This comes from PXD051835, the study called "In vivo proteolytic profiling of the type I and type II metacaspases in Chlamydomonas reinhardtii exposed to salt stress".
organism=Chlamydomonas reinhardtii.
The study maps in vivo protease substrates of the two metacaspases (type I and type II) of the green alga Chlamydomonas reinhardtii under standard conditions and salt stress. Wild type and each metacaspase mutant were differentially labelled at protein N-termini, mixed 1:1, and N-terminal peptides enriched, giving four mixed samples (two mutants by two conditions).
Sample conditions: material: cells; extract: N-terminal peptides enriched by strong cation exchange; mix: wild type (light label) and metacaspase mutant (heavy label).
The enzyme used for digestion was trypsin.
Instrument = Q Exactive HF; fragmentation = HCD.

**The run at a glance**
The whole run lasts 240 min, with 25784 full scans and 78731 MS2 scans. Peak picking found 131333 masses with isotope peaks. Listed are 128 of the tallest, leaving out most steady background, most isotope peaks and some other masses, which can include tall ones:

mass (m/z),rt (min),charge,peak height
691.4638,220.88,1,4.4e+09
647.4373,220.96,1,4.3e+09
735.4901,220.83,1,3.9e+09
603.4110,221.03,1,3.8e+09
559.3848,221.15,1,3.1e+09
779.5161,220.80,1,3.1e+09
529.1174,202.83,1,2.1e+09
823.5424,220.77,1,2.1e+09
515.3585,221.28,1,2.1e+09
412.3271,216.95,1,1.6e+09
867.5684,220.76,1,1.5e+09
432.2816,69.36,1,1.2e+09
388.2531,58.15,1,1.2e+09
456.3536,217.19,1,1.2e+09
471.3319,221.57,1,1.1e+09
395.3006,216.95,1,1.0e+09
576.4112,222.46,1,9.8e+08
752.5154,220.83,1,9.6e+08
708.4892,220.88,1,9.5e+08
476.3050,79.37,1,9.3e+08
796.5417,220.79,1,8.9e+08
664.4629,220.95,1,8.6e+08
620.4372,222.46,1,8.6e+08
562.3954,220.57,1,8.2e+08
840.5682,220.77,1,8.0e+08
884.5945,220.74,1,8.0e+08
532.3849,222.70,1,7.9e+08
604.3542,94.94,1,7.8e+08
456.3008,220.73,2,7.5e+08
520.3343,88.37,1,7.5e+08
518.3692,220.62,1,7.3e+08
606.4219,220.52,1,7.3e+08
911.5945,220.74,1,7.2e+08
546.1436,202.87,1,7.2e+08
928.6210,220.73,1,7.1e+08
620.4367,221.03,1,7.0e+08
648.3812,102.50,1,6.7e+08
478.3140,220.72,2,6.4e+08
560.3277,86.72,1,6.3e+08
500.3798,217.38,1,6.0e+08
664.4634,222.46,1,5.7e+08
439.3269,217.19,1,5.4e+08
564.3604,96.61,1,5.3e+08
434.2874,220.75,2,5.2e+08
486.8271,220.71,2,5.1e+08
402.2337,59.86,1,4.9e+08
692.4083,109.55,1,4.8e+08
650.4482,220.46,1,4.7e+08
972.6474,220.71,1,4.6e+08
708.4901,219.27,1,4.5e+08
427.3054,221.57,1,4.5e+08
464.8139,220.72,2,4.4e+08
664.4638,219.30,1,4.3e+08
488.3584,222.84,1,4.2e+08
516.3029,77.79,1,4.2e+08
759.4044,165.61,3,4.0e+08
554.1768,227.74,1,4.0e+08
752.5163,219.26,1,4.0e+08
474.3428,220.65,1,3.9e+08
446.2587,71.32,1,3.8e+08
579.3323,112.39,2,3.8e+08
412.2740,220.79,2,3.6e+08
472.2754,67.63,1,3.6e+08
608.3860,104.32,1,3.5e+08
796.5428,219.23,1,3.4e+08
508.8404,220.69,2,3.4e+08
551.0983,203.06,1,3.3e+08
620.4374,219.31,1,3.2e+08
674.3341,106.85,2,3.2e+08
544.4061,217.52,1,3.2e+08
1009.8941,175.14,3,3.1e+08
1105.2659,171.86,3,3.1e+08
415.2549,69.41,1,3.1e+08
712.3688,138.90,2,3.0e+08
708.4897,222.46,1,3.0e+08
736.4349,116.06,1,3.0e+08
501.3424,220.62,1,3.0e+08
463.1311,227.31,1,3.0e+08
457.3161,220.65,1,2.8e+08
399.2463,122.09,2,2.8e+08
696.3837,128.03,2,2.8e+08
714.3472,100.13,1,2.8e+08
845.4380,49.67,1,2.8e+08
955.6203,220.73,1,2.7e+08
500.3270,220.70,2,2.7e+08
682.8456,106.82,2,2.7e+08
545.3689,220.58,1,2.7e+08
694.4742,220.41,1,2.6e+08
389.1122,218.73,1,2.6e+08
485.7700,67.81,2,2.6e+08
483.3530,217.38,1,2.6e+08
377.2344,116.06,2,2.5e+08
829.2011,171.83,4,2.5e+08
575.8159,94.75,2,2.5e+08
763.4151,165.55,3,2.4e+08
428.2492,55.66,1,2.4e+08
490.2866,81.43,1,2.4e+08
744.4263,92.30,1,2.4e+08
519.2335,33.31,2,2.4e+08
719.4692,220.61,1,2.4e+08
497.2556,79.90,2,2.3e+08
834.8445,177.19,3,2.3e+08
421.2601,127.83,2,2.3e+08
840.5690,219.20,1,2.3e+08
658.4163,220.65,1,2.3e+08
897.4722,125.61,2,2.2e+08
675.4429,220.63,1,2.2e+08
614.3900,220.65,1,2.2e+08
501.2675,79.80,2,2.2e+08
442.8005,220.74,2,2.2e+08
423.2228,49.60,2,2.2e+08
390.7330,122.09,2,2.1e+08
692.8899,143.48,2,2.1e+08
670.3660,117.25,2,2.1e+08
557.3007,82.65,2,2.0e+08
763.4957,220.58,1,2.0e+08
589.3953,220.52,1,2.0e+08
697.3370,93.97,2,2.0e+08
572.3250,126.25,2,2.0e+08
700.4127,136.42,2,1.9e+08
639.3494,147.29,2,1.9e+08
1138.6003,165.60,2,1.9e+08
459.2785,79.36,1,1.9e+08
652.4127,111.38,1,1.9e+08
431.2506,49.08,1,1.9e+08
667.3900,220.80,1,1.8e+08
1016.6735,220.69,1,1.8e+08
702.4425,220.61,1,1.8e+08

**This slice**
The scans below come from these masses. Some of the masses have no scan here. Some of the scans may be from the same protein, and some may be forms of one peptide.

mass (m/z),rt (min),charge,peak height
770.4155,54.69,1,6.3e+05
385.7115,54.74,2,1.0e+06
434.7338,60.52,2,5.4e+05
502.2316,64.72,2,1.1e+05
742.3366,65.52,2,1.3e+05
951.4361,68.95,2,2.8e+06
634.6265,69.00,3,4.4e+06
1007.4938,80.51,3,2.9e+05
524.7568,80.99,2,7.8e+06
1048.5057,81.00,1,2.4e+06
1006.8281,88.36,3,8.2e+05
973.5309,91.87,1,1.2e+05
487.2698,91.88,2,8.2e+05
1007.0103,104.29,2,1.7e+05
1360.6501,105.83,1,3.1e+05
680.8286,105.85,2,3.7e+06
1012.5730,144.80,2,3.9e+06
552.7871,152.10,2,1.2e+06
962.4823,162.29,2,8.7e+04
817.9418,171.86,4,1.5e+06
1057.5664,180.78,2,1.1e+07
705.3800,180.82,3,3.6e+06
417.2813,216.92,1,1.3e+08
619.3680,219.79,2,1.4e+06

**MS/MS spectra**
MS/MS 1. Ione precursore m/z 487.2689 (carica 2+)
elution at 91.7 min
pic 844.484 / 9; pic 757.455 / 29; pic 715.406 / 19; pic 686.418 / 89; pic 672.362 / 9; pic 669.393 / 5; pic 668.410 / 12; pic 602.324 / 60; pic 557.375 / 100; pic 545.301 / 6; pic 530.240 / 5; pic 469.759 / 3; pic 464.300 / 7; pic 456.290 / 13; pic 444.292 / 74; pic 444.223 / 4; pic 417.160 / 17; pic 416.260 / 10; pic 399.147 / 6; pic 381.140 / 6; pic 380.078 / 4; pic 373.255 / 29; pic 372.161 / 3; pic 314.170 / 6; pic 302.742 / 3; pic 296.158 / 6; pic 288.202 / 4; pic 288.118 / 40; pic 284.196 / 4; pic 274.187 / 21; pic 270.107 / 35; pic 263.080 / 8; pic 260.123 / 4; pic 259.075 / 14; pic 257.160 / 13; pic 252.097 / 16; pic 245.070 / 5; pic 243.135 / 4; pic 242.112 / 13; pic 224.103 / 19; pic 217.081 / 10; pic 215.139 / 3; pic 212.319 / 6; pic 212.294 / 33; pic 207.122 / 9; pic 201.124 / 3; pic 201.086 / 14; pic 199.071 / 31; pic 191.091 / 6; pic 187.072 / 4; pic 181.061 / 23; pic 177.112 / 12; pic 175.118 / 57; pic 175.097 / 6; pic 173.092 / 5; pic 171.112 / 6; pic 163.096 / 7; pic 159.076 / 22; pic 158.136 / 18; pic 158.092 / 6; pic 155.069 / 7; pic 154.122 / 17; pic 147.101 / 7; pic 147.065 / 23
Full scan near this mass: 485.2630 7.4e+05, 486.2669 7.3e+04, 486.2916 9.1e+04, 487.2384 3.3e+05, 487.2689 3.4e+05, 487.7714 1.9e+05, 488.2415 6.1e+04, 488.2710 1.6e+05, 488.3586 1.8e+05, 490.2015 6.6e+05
Peak identities: {"y1": 175.118, "y2": 274.187, "y3": 373.255, "y4": 444.292, "y5": 557.375, "y6": 686.418, "y7": 757.455, "y8": 844.484, "b2": 217.081, "b3": 288.118, "b4": 417.160, "b5": 530.240, "y1-NH3": 158.092, "y2-NH3": 257.160, "y6-H2O": 668.410, "y6-NH3": 669.393, "b2-H2O": 199.071, "b3-H2O": 270.107, "b4-H2O": 399.147, "a3": 260.123, "SA internal": 159.076, "AV internal": 171.112, "AE-CO internal": 173.092, "AE internal": 201.086, "EL-CO internal": 215.139, "EL internal": 243.135, "LAV internal": 284.196, "AEL-H2O internal": 296.158, "AEL internal": 314.170}
Best match: [+42.0106]-SSAELAVVR (high)
Protein: Uncharacterized protein (CHLRE_01g014950v5, A0A2K3E5V7)

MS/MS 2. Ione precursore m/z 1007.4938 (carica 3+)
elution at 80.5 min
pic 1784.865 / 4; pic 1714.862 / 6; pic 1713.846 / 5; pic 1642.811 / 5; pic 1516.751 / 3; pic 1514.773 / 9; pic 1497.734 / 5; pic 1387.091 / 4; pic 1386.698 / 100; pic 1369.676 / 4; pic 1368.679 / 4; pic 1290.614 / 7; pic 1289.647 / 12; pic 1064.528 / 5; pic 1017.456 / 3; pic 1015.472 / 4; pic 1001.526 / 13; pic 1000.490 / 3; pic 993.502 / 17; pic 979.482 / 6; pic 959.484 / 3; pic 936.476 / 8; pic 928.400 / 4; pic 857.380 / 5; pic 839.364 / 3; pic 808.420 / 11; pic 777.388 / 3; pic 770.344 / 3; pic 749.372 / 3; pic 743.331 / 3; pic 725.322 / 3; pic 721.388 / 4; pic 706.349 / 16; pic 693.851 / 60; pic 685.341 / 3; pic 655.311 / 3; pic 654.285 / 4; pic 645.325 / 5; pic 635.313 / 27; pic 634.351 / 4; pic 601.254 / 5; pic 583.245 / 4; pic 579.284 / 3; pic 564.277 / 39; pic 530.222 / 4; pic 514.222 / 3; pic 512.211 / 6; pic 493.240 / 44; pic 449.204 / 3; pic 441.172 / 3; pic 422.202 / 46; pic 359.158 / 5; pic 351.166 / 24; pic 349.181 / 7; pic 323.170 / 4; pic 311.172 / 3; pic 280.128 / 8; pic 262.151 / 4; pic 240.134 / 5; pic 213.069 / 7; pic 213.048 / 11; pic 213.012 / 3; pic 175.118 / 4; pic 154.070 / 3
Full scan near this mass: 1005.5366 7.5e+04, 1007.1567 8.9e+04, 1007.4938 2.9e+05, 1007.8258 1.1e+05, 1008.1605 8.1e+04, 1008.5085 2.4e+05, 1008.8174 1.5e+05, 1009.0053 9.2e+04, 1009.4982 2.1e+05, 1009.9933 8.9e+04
Peak identities: no assignments
Best match: unassigned

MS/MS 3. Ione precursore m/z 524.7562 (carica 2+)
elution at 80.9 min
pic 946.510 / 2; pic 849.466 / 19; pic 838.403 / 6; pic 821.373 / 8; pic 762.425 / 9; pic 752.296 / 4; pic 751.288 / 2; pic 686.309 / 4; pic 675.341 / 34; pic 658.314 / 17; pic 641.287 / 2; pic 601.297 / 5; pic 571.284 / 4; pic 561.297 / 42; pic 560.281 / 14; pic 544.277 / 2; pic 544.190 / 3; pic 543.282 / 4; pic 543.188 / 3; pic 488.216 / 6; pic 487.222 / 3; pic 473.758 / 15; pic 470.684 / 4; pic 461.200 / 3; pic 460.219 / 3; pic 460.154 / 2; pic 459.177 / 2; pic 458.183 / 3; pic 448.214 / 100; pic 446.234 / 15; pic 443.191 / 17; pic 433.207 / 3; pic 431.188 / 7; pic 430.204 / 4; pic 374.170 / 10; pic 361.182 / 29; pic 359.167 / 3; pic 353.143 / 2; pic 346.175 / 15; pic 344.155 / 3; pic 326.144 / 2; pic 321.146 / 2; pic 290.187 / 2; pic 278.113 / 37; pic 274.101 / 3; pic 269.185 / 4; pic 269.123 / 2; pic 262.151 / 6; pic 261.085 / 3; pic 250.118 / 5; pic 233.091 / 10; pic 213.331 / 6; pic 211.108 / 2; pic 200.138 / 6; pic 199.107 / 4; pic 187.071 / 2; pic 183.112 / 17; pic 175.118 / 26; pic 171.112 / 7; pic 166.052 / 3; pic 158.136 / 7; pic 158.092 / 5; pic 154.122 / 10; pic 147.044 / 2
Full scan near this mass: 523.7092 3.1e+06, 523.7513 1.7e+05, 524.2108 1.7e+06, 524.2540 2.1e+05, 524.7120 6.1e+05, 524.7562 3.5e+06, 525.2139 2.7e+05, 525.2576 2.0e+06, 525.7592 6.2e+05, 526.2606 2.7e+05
Peak identities: {"y1": 175.118, "y3": 361.182, "y4": 448.214, "y5": 561.297, "y6": 675.341, "y7": 838.403, "b2": 211.108, "b3": 374.170, "b4": 488.216, "b5": 601.297, "y1-NH3": 158.092, "y3-NH3": 344.155, "y4-H2O": 430.204, "y4-NH3": 431.188, "y5-H2O": 543.282, "y5-NH3": 544.277, "y6-NH3": 658.314, "y7-NH3": 821.373, "a2": 183.112, "a3": 346.175, "a4": 460.219, "GE internal": 187.071, "YN-CO internal": 250.118, "SGE internal": 274.101, "YN internal": 278.113}
Best match: [-17.0265]-QVYNISGER (high)
Protein: 38 kDa ribosome-associated protein (Rap38, Q6Y682)

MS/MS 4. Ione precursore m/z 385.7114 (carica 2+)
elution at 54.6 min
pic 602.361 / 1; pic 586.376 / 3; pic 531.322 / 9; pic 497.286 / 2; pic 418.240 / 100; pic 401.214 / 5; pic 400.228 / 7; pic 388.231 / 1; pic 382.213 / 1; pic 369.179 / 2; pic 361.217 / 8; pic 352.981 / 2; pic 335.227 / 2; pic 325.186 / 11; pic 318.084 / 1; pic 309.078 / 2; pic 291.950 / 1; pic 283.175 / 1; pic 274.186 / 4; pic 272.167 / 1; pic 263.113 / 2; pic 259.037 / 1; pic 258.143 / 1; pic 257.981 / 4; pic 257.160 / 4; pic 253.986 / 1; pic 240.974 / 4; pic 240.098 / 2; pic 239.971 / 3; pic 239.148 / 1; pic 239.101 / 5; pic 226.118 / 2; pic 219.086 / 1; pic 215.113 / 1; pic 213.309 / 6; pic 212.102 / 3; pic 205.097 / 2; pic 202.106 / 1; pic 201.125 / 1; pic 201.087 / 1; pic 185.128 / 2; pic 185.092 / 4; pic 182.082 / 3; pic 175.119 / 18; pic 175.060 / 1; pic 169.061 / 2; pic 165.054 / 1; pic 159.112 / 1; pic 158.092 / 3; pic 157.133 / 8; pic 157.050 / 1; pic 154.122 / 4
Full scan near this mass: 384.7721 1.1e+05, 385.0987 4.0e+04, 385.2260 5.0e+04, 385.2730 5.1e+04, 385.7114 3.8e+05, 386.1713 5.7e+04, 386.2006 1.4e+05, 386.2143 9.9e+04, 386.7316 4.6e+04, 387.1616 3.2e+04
Peak identities: {"y1": 175.119, "y2": 274.186, "y3": 361.217, "y4": 418.240, "y5": 531.322, "y6": 602.361, "b2": 169.061, "b3": 240.098, "y1-NH3": 158.092, "y2-NH3": 257.160, "y4-H2O": 400.228, "y4-NH3": 401.214, "a3": 212.102, "AI-CO internal": 157.133, "AI internal": 185.128, "IGS internal": 258.143}
Best match: [-17.0265]-QGAIGSVR (high)
Protein: Protein-serine/threonine kinase (CHLRE_05g241750v5, A8I520)

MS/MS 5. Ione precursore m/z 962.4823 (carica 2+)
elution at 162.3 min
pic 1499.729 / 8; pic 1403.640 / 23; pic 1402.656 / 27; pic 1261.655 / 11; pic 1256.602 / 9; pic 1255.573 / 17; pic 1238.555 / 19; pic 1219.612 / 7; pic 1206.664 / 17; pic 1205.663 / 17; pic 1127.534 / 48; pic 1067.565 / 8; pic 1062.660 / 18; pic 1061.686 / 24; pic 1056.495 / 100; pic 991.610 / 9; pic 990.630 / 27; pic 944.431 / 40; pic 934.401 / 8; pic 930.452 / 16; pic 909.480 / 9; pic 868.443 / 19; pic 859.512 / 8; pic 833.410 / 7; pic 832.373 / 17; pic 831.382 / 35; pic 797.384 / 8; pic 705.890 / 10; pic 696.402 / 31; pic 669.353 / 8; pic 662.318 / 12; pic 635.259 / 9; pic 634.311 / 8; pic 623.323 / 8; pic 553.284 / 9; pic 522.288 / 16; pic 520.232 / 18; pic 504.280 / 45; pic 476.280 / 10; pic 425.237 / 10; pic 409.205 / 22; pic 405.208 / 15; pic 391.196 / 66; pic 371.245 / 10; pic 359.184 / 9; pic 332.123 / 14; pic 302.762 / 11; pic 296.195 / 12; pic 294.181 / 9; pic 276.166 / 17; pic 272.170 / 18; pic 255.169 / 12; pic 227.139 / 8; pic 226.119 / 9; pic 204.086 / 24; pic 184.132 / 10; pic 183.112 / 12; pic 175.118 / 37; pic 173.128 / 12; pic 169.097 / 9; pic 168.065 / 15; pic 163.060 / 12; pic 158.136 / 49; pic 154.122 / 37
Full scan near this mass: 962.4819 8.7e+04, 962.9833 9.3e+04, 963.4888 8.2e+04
Peak identities: {"y1": 175.118, "y3": 405.208, "y4": 520.232, "y5": 635.259, "y7": 831.382, "y9": 1056.495, "y10": 1127.534, "y11": 1255.573, "y12": 1402.656, "b4": 409.205, "b5": 522.288, "b6": 669.353, "b8": 868.443, "y11-NH3": 1238.555, "b4-H2O": 391.196, "b5-H2O": 504.280, "a3": 294.181, "AP internal": 169.097, "PQ internal": 226.119}
Best match: [-17.0265]-QPLSLFQAPQPVDDTER (high)
Protein: Phosphodiesterase (CHLRE_14g617700v5, A0A2K3CXS8)

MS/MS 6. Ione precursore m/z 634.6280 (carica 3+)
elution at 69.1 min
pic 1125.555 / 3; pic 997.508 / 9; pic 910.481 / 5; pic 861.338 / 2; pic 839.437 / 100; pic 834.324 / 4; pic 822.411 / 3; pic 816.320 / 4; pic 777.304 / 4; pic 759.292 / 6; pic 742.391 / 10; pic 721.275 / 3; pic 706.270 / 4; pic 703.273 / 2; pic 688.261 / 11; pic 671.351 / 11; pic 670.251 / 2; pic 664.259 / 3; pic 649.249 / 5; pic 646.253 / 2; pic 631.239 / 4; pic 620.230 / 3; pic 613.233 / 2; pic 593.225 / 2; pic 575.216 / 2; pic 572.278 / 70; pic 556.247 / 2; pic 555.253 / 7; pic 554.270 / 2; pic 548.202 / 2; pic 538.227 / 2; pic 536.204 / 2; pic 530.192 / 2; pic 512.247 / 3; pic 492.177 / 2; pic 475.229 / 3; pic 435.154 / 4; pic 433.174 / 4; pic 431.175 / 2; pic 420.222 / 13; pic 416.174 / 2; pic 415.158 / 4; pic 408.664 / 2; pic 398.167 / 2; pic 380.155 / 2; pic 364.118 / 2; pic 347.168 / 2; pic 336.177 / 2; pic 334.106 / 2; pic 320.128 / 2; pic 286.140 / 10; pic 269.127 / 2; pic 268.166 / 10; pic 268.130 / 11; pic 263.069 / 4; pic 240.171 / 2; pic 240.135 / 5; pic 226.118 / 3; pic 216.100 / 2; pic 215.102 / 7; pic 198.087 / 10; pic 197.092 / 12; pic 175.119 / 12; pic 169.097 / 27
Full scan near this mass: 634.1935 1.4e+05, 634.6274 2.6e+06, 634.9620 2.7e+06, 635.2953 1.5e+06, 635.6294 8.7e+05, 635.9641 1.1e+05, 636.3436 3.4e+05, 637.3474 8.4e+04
Peak identities: {"y1": 175.119, "y3": 347.168, "y4": 475.229, "y5": 572.278, "y6": 671.351, "y6++": 336.177, "y7": 742.391, "y8": 839.437, "y8++": 420.222, "y9": 910.481, "y10": 997.508, "y12": 1125.555, "b2": 215.102, "b3": 286.140, "b4": 433.174, "b5": 548.202, "b6": 649.249, "b7": 706.270, "b8": 777.304, "b9": 834.324, "y5-H2O": 554.270, "y5-NH3": 555.253, "y8-NH3": 822.411, "b2-H2O": 197.092, "b3-H2O": 268.130, "b5-H2O": 530.192, "b6-H2O": 631.239, "b7-H2O": 688.261, "b8-H2O": 759.292, "b9-H2O": 816.320, "AP internal": 169.097, "GAS-H2O internal": 198.087, "GAS internal": 216.100, "PQ internal": 226.118, "APA internal": 240.135, "M[+15.9949]D internal": 263.069, "PAV internal": 268.166, "TAM[+15.9949] internal": 320.128, "AM[+15.9949]D internal": 334.106, "M[+15.9949]DT internal": 364.118, "PQGD internal": 398.167, "TAM[+15.9949]D internal": 435.154}
Best match: [+42.0106]-ATAM[+15.9949]DTGAGASAPAVPQGDR (high)
Protein: Protein arginine N-methyltransferase 1 (PRMT1, A8IEF3)

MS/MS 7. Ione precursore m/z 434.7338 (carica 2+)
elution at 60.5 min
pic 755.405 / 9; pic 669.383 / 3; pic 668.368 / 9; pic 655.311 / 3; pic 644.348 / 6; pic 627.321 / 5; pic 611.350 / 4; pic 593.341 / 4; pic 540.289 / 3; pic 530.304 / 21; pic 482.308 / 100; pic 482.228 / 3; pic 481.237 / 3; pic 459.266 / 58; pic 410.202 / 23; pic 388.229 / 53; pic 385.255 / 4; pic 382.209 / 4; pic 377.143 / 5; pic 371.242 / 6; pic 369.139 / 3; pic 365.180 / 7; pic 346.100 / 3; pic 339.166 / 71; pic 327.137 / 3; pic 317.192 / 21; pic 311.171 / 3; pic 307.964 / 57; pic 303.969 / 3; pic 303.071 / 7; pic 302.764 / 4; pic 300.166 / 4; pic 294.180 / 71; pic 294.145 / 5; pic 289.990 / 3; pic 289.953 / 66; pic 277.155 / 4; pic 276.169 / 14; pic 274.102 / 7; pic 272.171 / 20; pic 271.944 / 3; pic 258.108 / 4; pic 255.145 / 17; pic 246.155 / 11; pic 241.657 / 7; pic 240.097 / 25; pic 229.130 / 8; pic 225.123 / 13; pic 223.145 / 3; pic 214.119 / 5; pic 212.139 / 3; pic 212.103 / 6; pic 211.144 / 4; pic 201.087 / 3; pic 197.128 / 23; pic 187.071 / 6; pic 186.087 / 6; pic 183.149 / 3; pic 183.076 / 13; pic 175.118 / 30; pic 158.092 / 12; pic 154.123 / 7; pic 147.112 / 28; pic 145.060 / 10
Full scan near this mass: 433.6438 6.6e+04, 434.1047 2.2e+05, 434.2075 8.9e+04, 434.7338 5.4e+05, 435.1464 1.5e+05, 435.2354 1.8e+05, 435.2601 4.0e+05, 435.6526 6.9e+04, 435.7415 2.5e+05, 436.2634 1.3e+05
Peak identities: {"y1": 175.118, "y2": 246.155, "y3": 317.192, "y4": 388.229, "y5": 459.266, "y6": 530.304, "y7": 644.348, "b2": 225.123, "b3": 339.166, "b4": 410.202, "b5": 481.237, "y1-NH3": 158.092, "y2-NH3": 229.130, "y3-NH3": 300.166, "y7-NH3": 627.321, "a2": 197.128, "a3": 311.171, "a4": 382.209, "AAA internal": 214.119}
Best match: [-17.0265]-QLNAAAAAR (high)
Protein: D-threonine aldolase (A0A1C9ZZ39)

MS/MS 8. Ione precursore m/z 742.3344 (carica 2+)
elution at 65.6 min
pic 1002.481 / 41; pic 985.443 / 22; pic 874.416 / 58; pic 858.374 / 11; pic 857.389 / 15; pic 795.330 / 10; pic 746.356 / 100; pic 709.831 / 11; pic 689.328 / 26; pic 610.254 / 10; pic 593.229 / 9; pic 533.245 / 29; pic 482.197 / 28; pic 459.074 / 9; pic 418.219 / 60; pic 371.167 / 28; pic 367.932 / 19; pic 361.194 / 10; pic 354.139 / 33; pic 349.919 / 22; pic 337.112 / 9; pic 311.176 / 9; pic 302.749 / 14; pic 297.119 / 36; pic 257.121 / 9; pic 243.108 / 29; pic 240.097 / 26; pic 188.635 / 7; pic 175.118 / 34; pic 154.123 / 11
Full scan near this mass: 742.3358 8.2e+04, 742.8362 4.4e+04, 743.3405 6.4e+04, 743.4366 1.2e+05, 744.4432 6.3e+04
Peak identities: {"y1": 175.118, "y2": 361.194, "y3": 418.219, "y4": 533.245, "y6": 689.328, "y7": 746.356, "y8": 874.416, "y9": 1002.481, "b2": 240.097, "b3": 297.119, "b4": 354.139, "b5": 482.197, "b6": 610.254, "b8": 795.330, "y8-NH3": 857.389, "y9-NH3": 985.443, "b4-NH3": 337.112, "b6-NH3": 593.229, "QGG internal": 243.108, "QQ internal": 257.121, "QGGQ internal": 371.167}
Best match: [-17.0265]-QQGGQQQGGVDGWR (high)
Protein: D-threonine aldolase (A0A1C9ZZ39)

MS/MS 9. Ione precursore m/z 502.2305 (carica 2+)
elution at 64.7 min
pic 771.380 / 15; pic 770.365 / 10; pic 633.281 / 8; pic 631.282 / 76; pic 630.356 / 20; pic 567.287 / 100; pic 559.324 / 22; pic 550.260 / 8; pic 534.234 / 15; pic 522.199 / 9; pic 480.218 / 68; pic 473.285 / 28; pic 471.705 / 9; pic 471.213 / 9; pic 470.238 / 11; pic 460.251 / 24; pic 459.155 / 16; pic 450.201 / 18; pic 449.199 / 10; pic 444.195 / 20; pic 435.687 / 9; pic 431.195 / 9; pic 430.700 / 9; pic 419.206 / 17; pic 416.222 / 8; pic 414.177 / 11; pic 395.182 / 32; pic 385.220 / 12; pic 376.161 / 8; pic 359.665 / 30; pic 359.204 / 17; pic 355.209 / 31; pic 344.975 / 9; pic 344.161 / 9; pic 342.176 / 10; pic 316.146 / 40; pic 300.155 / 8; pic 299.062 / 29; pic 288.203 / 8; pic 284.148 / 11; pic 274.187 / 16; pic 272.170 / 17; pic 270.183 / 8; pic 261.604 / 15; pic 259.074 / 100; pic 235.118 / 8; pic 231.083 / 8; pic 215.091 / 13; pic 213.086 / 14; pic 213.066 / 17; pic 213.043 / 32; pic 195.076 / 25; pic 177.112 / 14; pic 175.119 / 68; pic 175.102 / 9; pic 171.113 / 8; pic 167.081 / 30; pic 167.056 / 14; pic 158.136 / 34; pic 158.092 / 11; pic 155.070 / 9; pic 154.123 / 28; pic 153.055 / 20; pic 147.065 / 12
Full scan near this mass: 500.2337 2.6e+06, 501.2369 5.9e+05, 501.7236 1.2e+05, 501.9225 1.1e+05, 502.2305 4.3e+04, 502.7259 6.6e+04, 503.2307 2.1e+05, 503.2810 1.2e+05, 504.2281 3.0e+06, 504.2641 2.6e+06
Peak identities: {"y1": 175.119, "y2": 272.170, "y3": 419.206, "y4": 534.234, "y5": 631.282, "y5++": 316.146, "b4": 470.238, "y1-NH3": 158.092, "y3-CH4SO": 355.209, "y5-CH4SO": 567.287, "y5-CH4SO++": 284.148}
Best match: QMIPDM[+15.9949]PR (fairly high)
Protein: SAM domain-containing protein (CHLRE_10g419950v5, A0A2K3D937)

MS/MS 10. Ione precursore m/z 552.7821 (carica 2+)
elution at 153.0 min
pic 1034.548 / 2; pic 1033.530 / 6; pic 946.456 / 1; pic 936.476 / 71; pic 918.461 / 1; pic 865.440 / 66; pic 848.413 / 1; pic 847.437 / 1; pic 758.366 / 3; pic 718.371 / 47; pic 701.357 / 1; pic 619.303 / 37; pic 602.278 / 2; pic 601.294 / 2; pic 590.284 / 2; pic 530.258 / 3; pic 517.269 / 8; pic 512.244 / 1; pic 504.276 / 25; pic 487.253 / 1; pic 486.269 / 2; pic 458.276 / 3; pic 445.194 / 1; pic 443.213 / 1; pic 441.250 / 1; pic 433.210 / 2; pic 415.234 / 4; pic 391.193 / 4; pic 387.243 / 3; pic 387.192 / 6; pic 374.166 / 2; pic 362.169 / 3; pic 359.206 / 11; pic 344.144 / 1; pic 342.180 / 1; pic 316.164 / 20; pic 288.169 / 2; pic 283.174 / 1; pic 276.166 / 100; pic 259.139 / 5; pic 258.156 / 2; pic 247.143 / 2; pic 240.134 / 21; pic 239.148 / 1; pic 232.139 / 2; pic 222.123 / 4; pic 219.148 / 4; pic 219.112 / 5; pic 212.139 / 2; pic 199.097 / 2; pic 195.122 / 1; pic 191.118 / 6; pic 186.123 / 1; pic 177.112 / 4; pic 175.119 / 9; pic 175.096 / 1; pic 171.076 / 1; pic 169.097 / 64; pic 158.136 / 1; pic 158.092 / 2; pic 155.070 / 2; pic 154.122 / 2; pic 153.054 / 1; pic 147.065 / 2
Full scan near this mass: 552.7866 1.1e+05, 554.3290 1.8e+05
Peak identities: {"y1": 175.119, "y2": 276.166, "y3": 391.193, "y4": 504.276, "y5": 619.303, "y6": 718.371, "y7": 865.440, "y8": 936.476, "y9": 1033.530, "y9++": 517.269, "b2": 169.097, "b3": 240.134, "b5": 486.269, "b6": 601.294, "y1-NH3": 158.092, "y2-H2O": 258.156, "y2-NH3": 259.139, "y3-NH3": 374.166, "y4-NH3": 487.253, "y5-NH3": 602.278, "y7-NH3": 848.413, "y8-H2O": 918.461, "b3-H2O": 222.123, "a3": 212.139, "a5": 458.276, "AF-CO internal": 191.118, "AF internal": 219.112, "FV-CO internal": 219.148, "FV internal": 247.143, "PAF internal": 316.164, "DLD internal": 344.144, "FVD internal": 362.169, "PAFV internal": 415.234, "AFVD internal": 433.210, "VDLD internal": 443.213, "DLDT internal": 445.194, "PAFVD internal": 530.258}
Best match: APAFVDLDTR (high)
Protein: ATP synthase subunit beta, chloroplastic (atpB, P06541)

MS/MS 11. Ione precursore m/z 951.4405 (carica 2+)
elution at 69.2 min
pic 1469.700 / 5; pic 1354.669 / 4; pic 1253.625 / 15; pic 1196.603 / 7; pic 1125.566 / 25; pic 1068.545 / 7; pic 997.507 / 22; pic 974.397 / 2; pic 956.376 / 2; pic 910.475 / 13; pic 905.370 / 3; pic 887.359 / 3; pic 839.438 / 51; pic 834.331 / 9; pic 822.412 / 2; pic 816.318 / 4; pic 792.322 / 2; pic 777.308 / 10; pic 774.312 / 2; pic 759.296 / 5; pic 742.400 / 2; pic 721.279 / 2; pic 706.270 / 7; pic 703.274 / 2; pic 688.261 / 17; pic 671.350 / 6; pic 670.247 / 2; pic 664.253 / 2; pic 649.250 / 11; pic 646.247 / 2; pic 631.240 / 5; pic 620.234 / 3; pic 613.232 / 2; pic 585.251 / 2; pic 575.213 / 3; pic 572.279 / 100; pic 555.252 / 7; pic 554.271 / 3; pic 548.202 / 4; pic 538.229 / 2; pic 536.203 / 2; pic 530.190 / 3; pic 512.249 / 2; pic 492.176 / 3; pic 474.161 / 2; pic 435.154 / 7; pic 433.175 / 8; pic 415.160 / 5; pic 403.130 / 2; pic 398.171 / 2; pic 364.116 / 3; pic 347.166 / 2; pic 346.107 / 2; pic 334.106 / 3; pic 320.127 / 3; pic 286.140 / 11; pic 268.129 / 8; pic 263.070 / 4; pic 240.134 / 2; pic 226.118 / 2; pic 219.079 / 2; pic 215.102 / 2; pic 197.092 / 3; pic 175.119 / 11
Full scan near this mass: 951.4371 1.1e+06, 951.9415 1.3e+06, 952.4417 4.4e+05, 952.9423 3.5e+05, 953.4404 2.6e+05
The same neutral mass as scan 6, in a different charge state and at about the same time. Shared peaks include scan 6's y1, y3, y5, y6, y8, y9, y10 and y12.
Peak identities: {"y1": 175.119, "y3": 347.166, "y5": 572.279, "y6": 671.350, "y8": 839.438, "y9": 910.475, "y10": 997.507, "y11": 1068.545, "y12": 1125.566, "y13": 1196.603, "y14": 1253.625, "y15": 1354.669, "y16": 1469.700, "b2": 215.102, "b3": 286.140, "b4": 433.175, "b5": 548.202, "b6": 649.250, "b7": 706.270, "b8": 777.308, "b9": 834.331, "b10": 905.370, "y5-H2O": 554.271, "y5-NH3": 555.252, "y8-NH3": 822.412, "b2-H2O": 197.092, "b3-H2O": 268.129, "b5-H2O": 530.190, "b6-CH4SO": 585.251, "b6-H2O": 631.240, "b7-H2O": 688.261, "b8-H2O": 759.296, "b9-H2O": 816.318, "b10-H2O": 887.359, "b11-H2O": 974.397, "AM[+15.9949] internal": 219.079, "PQ internal": 226.118, "APA internal": 240.134, "M[+15.9949]D internal": 263.070, "TAM[+15.9949] internal": 320.127, "AM[+15.9949]D internal": 334.106, "M[+15.9949]DT-H2O internal": 346.107, "M[+15.9949]DT internal": 364.116, "TAM[+15.9949]D internal": 435.154}
Best match: [+42.0106]-ATAM[+15.9949]DTGAGASAPAVPQGDR (high)
Protein: Protein arginine N-methyltransferase 1 (PRMT1, A8IEF3)

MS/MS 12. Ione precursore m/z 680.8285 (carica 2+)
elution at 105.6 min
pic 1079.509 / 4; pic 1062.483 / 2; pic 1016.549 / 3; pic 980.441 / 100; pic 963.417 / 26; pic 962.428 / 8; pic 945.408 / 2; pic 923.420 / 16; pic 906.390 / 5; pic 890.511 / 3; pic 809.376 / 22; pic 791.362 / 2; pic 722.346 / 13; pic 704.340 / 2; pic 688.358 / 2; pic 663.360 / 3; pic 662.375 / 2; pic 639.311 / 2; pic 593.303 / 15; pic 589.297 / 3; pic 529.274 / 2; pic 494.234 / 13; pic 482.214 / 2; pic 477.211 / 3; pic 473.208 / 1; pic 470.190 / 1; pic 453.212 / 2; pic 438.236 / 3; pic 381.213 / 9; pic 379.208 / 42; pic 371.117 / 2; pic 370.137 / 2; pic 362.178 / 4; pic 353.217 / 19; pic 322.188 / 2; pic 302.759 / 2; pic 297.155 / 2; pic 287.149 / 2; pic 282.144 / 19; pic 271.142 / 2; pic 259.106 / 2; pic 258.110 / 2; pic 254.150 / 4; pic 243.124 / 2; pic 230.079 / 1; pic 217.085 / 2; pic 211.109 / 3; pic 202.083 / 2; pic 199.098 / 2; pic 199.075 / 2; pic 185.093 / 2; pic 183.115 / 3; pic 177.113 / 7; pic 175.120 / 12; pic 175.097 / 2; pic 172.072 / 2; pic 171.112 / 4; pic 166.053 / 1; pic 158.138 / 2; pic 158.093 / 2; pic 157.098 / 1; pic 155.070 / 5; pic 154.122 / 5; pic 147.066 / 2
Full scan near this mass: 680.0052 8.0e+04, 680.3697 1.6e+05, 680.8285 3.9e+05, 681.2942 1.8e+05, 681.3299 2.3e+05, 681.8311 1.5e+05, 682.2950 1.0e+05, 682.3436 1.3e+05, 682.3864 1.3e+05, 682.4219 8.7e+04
Peak identities: {"y1": 175.120, "y2": 322.188, "y3": 379.208, "y4": 494.234, "y5": 593.303, "y6": 722.346, "y7": 809.376, "y8": 923.420, "y9": 980.441, "y10": 1079.509, "b2": 211.109, "b3": 282.144, "b4": 381.213, "b5": 438.236, "b7": 639.311, "y1-NH3": 158.093, "y3-NH3": 362.178, "y4-NH3": 477.211, "y6-H2O": 704.340, "y7-H2O": 791.362, "y8-NH3": 906.390, "y8-H2O++": 453.212, "y9-H2O": 962.428, "y9-NH3": 963.417, "y9-NH3++": 482.214, "y10-NH3": 1062.483, "a2": 183.115, "a3": 254.150, "a4": 353.217, "VG internal": 157.098, "VA internal": 171.112, "GN internal": 172.072, "NS internal": 202.083, "VGN internal": 271.142}
Best match: [-17.0265]-QVAVGNSEVDGFR (high)
Protein: Translocase of chloroplast 34 homolog, chloroplastic (TOC34, A8HYJ1)

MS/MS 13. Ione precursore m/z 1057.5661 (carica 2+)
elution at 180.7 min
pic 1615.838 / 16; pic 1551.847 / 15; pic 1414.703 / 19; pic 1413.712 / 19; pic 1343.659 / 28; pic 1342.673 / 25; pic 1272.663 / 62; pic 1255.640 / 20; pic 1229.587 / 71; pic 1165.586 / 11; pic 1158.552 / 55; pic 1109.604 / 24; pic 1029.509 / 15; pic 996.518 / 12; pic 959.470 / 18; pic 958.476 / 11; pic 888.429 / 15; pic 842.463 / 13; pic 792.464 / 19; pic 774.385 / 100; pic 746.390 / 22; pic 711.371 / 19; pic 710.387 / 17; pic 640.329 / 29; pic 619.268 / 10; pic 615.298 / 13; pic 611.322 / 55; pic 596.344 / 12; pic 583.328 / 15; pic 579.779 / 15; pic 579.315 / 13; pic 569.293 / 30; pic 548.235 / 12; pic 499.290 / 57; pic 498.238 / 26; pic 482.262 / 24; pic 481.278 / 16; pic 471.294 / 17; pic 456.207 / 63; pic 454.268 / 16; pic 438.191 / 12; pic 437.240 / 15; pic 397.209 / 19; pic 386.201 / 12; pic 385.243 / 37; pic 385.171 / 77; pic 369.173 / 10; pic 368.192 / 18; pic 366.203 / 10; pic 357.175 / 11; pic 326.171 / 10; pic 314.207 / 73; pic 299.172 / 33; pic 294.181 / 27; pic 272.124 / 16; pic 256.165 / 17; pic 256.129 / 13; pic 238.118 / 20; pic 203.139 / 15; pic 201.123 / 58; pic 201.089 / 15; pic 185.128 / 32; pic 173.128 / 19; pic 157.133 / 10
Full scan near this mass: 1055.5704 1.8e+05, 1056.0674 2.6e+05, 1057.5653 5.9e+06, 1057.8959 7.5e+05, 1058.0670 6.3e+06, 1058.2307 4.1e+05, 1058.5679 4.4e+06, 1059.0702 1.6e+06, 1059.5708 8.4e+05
Peak identities: {"y2": 203.139, "y9": 842.463, "y16": 1615.838, "b2": 201.123, "b3": 314.207, "b4": 385.243, "b5": 499.290, "b6": 596.344, "b8": 792.464, "b10": 996.518, "b11": 1109.604, "b12": 1272.663, "y2-H2O": 185.128, "y3-H2O": 256.165, "y16-CH4SO": 1551.847, "b5-H2O": 481.278, "b5-NH3": 482.262, "b6-NH3": 579.315, "b12-NH3": 1255.640, "a2": 173.128, "a5": 471.294, "PSA-H2O internal": 238.118, "PSA internal": 256.129, "AEA internal": 272.124, "PPV internal": 294.181, "IAN internal": 299.172, "PSAE internal": 385.171, "PSAEA internal": 456.207, "PPVGM[+15.9949] internal": 498.238, "PSAEAL internal": 569.293, "PPVGM[+15.9949]I internal": 611.322}
Best match: SLIANPPVGM[+15.9949]IYPSAEALAAL (high)
Protein: EF-Hand domain-containing thioredoxin (CHLREDRAFT_205510, A0ABF7PHG1)

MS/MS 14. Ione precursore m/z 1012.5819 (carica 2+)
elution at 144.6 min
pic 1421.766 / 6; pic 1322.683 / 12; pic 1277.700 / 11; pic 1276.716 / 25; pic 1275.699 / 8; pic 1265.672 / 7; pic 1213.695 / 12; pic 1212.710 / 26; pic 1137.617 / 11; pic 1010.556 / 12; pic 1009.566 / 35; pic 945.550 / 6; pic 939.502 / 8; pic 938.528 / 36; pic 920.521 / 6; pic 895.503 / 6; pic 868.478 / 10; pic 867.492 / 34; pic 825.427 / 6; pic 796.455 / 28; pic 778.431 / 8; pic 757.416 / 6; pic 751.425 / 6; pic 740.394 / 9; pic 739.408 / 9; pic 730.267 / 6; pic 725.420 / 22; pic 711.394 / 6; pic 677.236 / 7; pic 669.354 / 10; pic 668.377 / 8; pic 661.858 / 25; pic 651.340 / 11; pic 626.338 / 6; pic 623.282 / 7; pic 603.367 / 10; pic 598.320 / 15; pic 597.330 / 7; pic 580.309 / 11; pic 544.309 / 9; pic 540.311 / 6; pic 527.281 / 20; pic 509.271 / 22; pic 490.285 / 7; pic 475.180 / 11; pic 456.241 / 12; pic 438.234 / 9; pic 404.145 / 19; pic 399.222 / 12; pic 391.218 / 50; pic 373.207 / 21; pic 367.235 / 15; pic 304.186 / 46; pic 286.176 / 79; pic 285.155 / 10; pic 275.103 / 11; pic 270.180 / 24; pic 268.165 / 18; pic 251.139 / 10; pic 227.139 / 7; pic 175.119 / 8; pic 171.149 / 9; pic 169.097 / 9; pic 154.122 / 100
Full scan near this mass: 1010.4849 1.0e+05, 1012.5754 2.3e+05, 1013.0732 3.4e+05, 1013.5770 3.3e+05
Peak identities: no assignments
Best match: not identified

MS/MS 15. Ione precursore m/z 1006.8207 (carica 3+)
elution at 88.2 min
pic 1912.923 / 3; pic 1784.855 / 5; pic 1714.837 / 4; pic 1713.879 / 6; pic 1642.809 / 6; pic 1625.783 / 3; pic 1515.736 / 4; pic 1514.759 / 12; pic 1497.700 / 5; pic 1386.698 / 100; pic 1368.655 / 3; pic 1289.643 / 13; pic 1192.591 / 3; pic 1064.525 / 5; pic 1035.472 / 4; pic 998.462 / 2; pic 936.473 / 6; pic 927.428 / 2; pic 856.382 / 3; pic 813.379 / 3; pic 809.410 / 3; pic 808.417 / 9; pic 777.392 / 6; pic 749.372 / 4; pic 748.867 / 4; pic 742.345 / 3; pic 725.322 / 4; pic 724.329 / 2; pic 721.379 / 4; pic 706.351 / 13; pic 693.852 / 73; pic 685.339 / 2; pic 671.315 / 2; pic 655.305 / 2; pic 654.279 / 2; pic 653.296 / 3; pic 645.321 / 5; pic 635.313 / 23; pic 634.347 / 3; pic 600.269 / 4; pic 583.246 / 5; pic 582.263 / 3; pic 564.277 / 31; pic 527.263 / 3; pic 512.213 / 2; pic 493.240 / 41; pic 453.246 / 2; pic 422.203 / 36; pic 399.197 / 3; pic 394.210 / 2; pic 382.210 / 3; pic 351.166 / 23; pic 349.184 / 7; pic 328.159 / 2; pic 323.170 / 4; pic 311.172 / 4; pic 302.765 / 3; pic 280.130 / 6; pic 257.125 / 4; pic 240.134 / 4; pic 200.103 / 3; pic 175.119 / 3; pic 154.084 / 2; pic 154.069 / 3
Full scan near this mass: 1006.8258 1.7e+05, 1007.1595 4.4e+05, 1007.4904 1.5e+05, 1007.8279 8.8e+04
Peak identities: {"y1": 175.119, "y9": 1064.525, "y10": 1192.591, "y11": 1289.643, "y11++": 645.321, "y12": 1386.698, "y12++": 693.852, "b2": 200.103, "y6-NH3": 685.339, "y7-NH3": 813.379, "y12-H2O": 1368.655, "b9-H2O": 809.410, "b11-NH3": 998.462, "PPQ internal": 323.170}
Best match: QAAADVLASMGAASPPPPPPQHPQSQPQSR (low)
Protein: Uncharacterized protein (CHLRE_07g352500v5, A0A2K3DLD3), if the peptide is right

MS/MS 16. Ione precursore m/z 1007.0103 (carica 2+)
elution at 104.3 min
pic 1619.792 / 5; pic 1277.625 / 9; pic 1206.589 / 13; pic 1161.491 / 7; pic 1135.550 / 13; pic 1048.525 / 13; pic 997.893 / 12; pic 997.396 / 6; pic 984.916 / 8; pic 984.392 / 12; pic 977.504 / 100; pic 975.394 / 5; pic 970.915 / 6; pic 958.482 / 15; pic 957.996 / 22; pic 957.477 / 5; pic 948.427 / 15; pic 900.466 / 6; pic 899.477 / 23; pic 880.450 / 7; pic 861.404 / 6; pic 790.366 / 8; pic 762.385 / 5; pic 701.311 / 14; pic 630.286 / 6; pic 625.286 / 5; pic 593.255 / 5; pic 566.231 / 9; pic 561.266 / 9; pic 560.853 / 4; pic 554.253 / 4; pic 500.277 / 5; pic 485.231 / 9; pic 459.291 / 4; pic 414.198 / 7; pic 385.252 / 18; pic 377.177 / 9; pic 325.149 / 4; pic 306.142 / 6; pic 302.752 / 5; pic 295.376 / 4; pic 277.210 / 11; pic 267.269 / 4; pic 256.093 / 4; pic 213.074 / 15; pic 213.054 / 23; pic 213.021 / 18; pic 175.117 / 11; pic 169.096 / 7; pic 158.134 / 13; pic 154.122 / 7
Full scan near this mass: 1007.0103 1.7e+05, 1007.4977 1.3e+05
Peak identities: {"y1": 175.117, "y3": 385.252, "y4": 500.277, "y8": 880.450, "y9": 977.504, "y10": 1048.525, "y11": 1135.550, "y12": 1206.589, "y13": 1277.625, "y17": 1619.792, "b3-NH3": 306.142, "b4-NH3": 377.177, "b6-NH3": 561.266, "b9-NH3": 790.366, "b10-NH3": 861.404, "b11-NH3": 948.427, "PA internal": 169.096, "PSSAAA internal": 485.231, "PPPADD internal": 593.255}
Best match: QPPAPSSAAASAPPPADDPLR (fairly high)
Protein: Uncharacterized protein (CHLRE_10g447735v5, A0A2K3DAY4)

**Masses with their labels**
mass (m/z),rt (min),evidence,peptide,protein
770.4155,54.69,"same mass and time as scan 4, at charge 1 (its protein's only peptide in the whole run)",[-17.0265]-QGAIGSVR,Protein-serine/threonine kinase (A8I520) (rests on one peptide)
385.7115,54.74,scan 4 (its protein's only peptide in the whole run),[-17.0265]-QGAIGSVR,Protein-serine/threonine kinase (A8I520) (rests on one peptide)
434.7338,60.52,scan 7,[-17.0265]-QLNAAAAAR,D-threonine aldolase (A0A1C9ZZ39)
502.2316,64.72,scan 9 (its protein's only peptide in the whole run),QMIPDM[+15.9949]PR,SAM domain-containing protein (A0A2K3D937) (rests on one peptide)
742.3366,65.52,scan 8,[-17.0265]-QQGGQQQGGVDGWR,D-threonine aldolase (A0A1C9ZZ39)
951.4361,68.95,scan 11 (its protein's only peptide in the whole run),[+42.0106]-ATAM[+15.9949]DTGAGASAPAVPQGDR,PRMT1 (rests on one peptide)
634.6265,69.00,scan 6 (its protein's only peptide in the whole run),[+42.0106]-ATAM[+15.9949]DTGAGASAPAVPQGDR,PRMT1 (rests on one peptide)
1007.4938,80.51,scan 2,unknown,-
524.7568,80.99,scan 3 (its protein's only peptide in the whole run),[-17.0265]-QVYNISGER,Rap38 (rests on one peptide)
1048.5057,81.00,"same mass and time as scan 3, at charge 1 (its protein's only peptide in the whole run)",[-17.0265]-QVYNISGER,Rap38 (rests on one peptide)
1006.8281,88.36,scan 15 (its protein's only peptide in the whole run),QAAADVLASMGAASPPPPPPQHPQSQPQSR (uncertain),"Uncharacterized protein (A0A2K3DLD3), if the peptide is right (rests on one peptide)"
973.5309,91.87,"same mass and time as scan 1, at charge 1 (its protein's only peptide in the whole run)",[+42.0106]-SSAELAVVR,Uncharacterized protein (A0A2K3E5V7) (rests on one peptide)
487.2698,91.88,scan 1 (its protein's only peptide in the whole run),[+42.0106]-SSAELAVVR,Uncharacterized protein (A0A2K3E5V7) (rests on one peptide)
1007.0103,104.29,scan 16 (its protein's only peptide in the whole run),QPPAPSSAAASAPPPADDPLR,Uncharacterized protein (A0A2K3DAY4) (rests on one peptide)
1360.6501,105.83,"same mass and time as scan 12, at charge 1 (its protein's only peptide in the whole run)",[-17.0265]-QVAVGNSEVDGFR,TOC34 (rests on one peptide)
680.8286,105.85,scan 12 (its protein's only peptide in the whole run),[-17.0265]-QVAVGNSEVDGFR,TOC34 (rests on one peptide)
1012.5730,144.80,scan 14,unknown,-
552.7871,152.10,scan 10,APAFVDLDTR,atpB
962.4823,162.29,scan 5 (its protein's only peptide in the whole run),[-17.0265]-QPLSLFQAPQPVDDTER,Phosphodiesterase (A0A2K3CXS8) (rests on one peptide)
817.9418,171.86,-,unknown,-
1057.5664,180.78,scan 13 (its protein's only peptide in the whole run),SLIANPPVGM[+15.9949]IYPSAEALAAL,EF-Hand domain-containing thioredoxin (A0ABF7PHG1) (rests on one peptide)
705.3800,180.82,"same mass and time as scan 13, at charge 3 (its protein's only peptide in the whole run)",SLIANPPVGM[+15.9949]IYPSAEALAAL,EF-Hand domain-containing thioredoxin (A0ABF7PHG1) (rests on one peptide)
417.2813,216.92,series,"probably a PEG-type polymer or detergent, in a series 44.026 Da apart in neutral mass",-
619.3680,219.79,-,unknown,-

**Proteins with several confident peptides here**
- Scans 7 and 8: 2 peptides of D-threonine aldolase (A0A1C9ZZ39). These scans cover residues 156-164 and 401-414 of its 428 residues.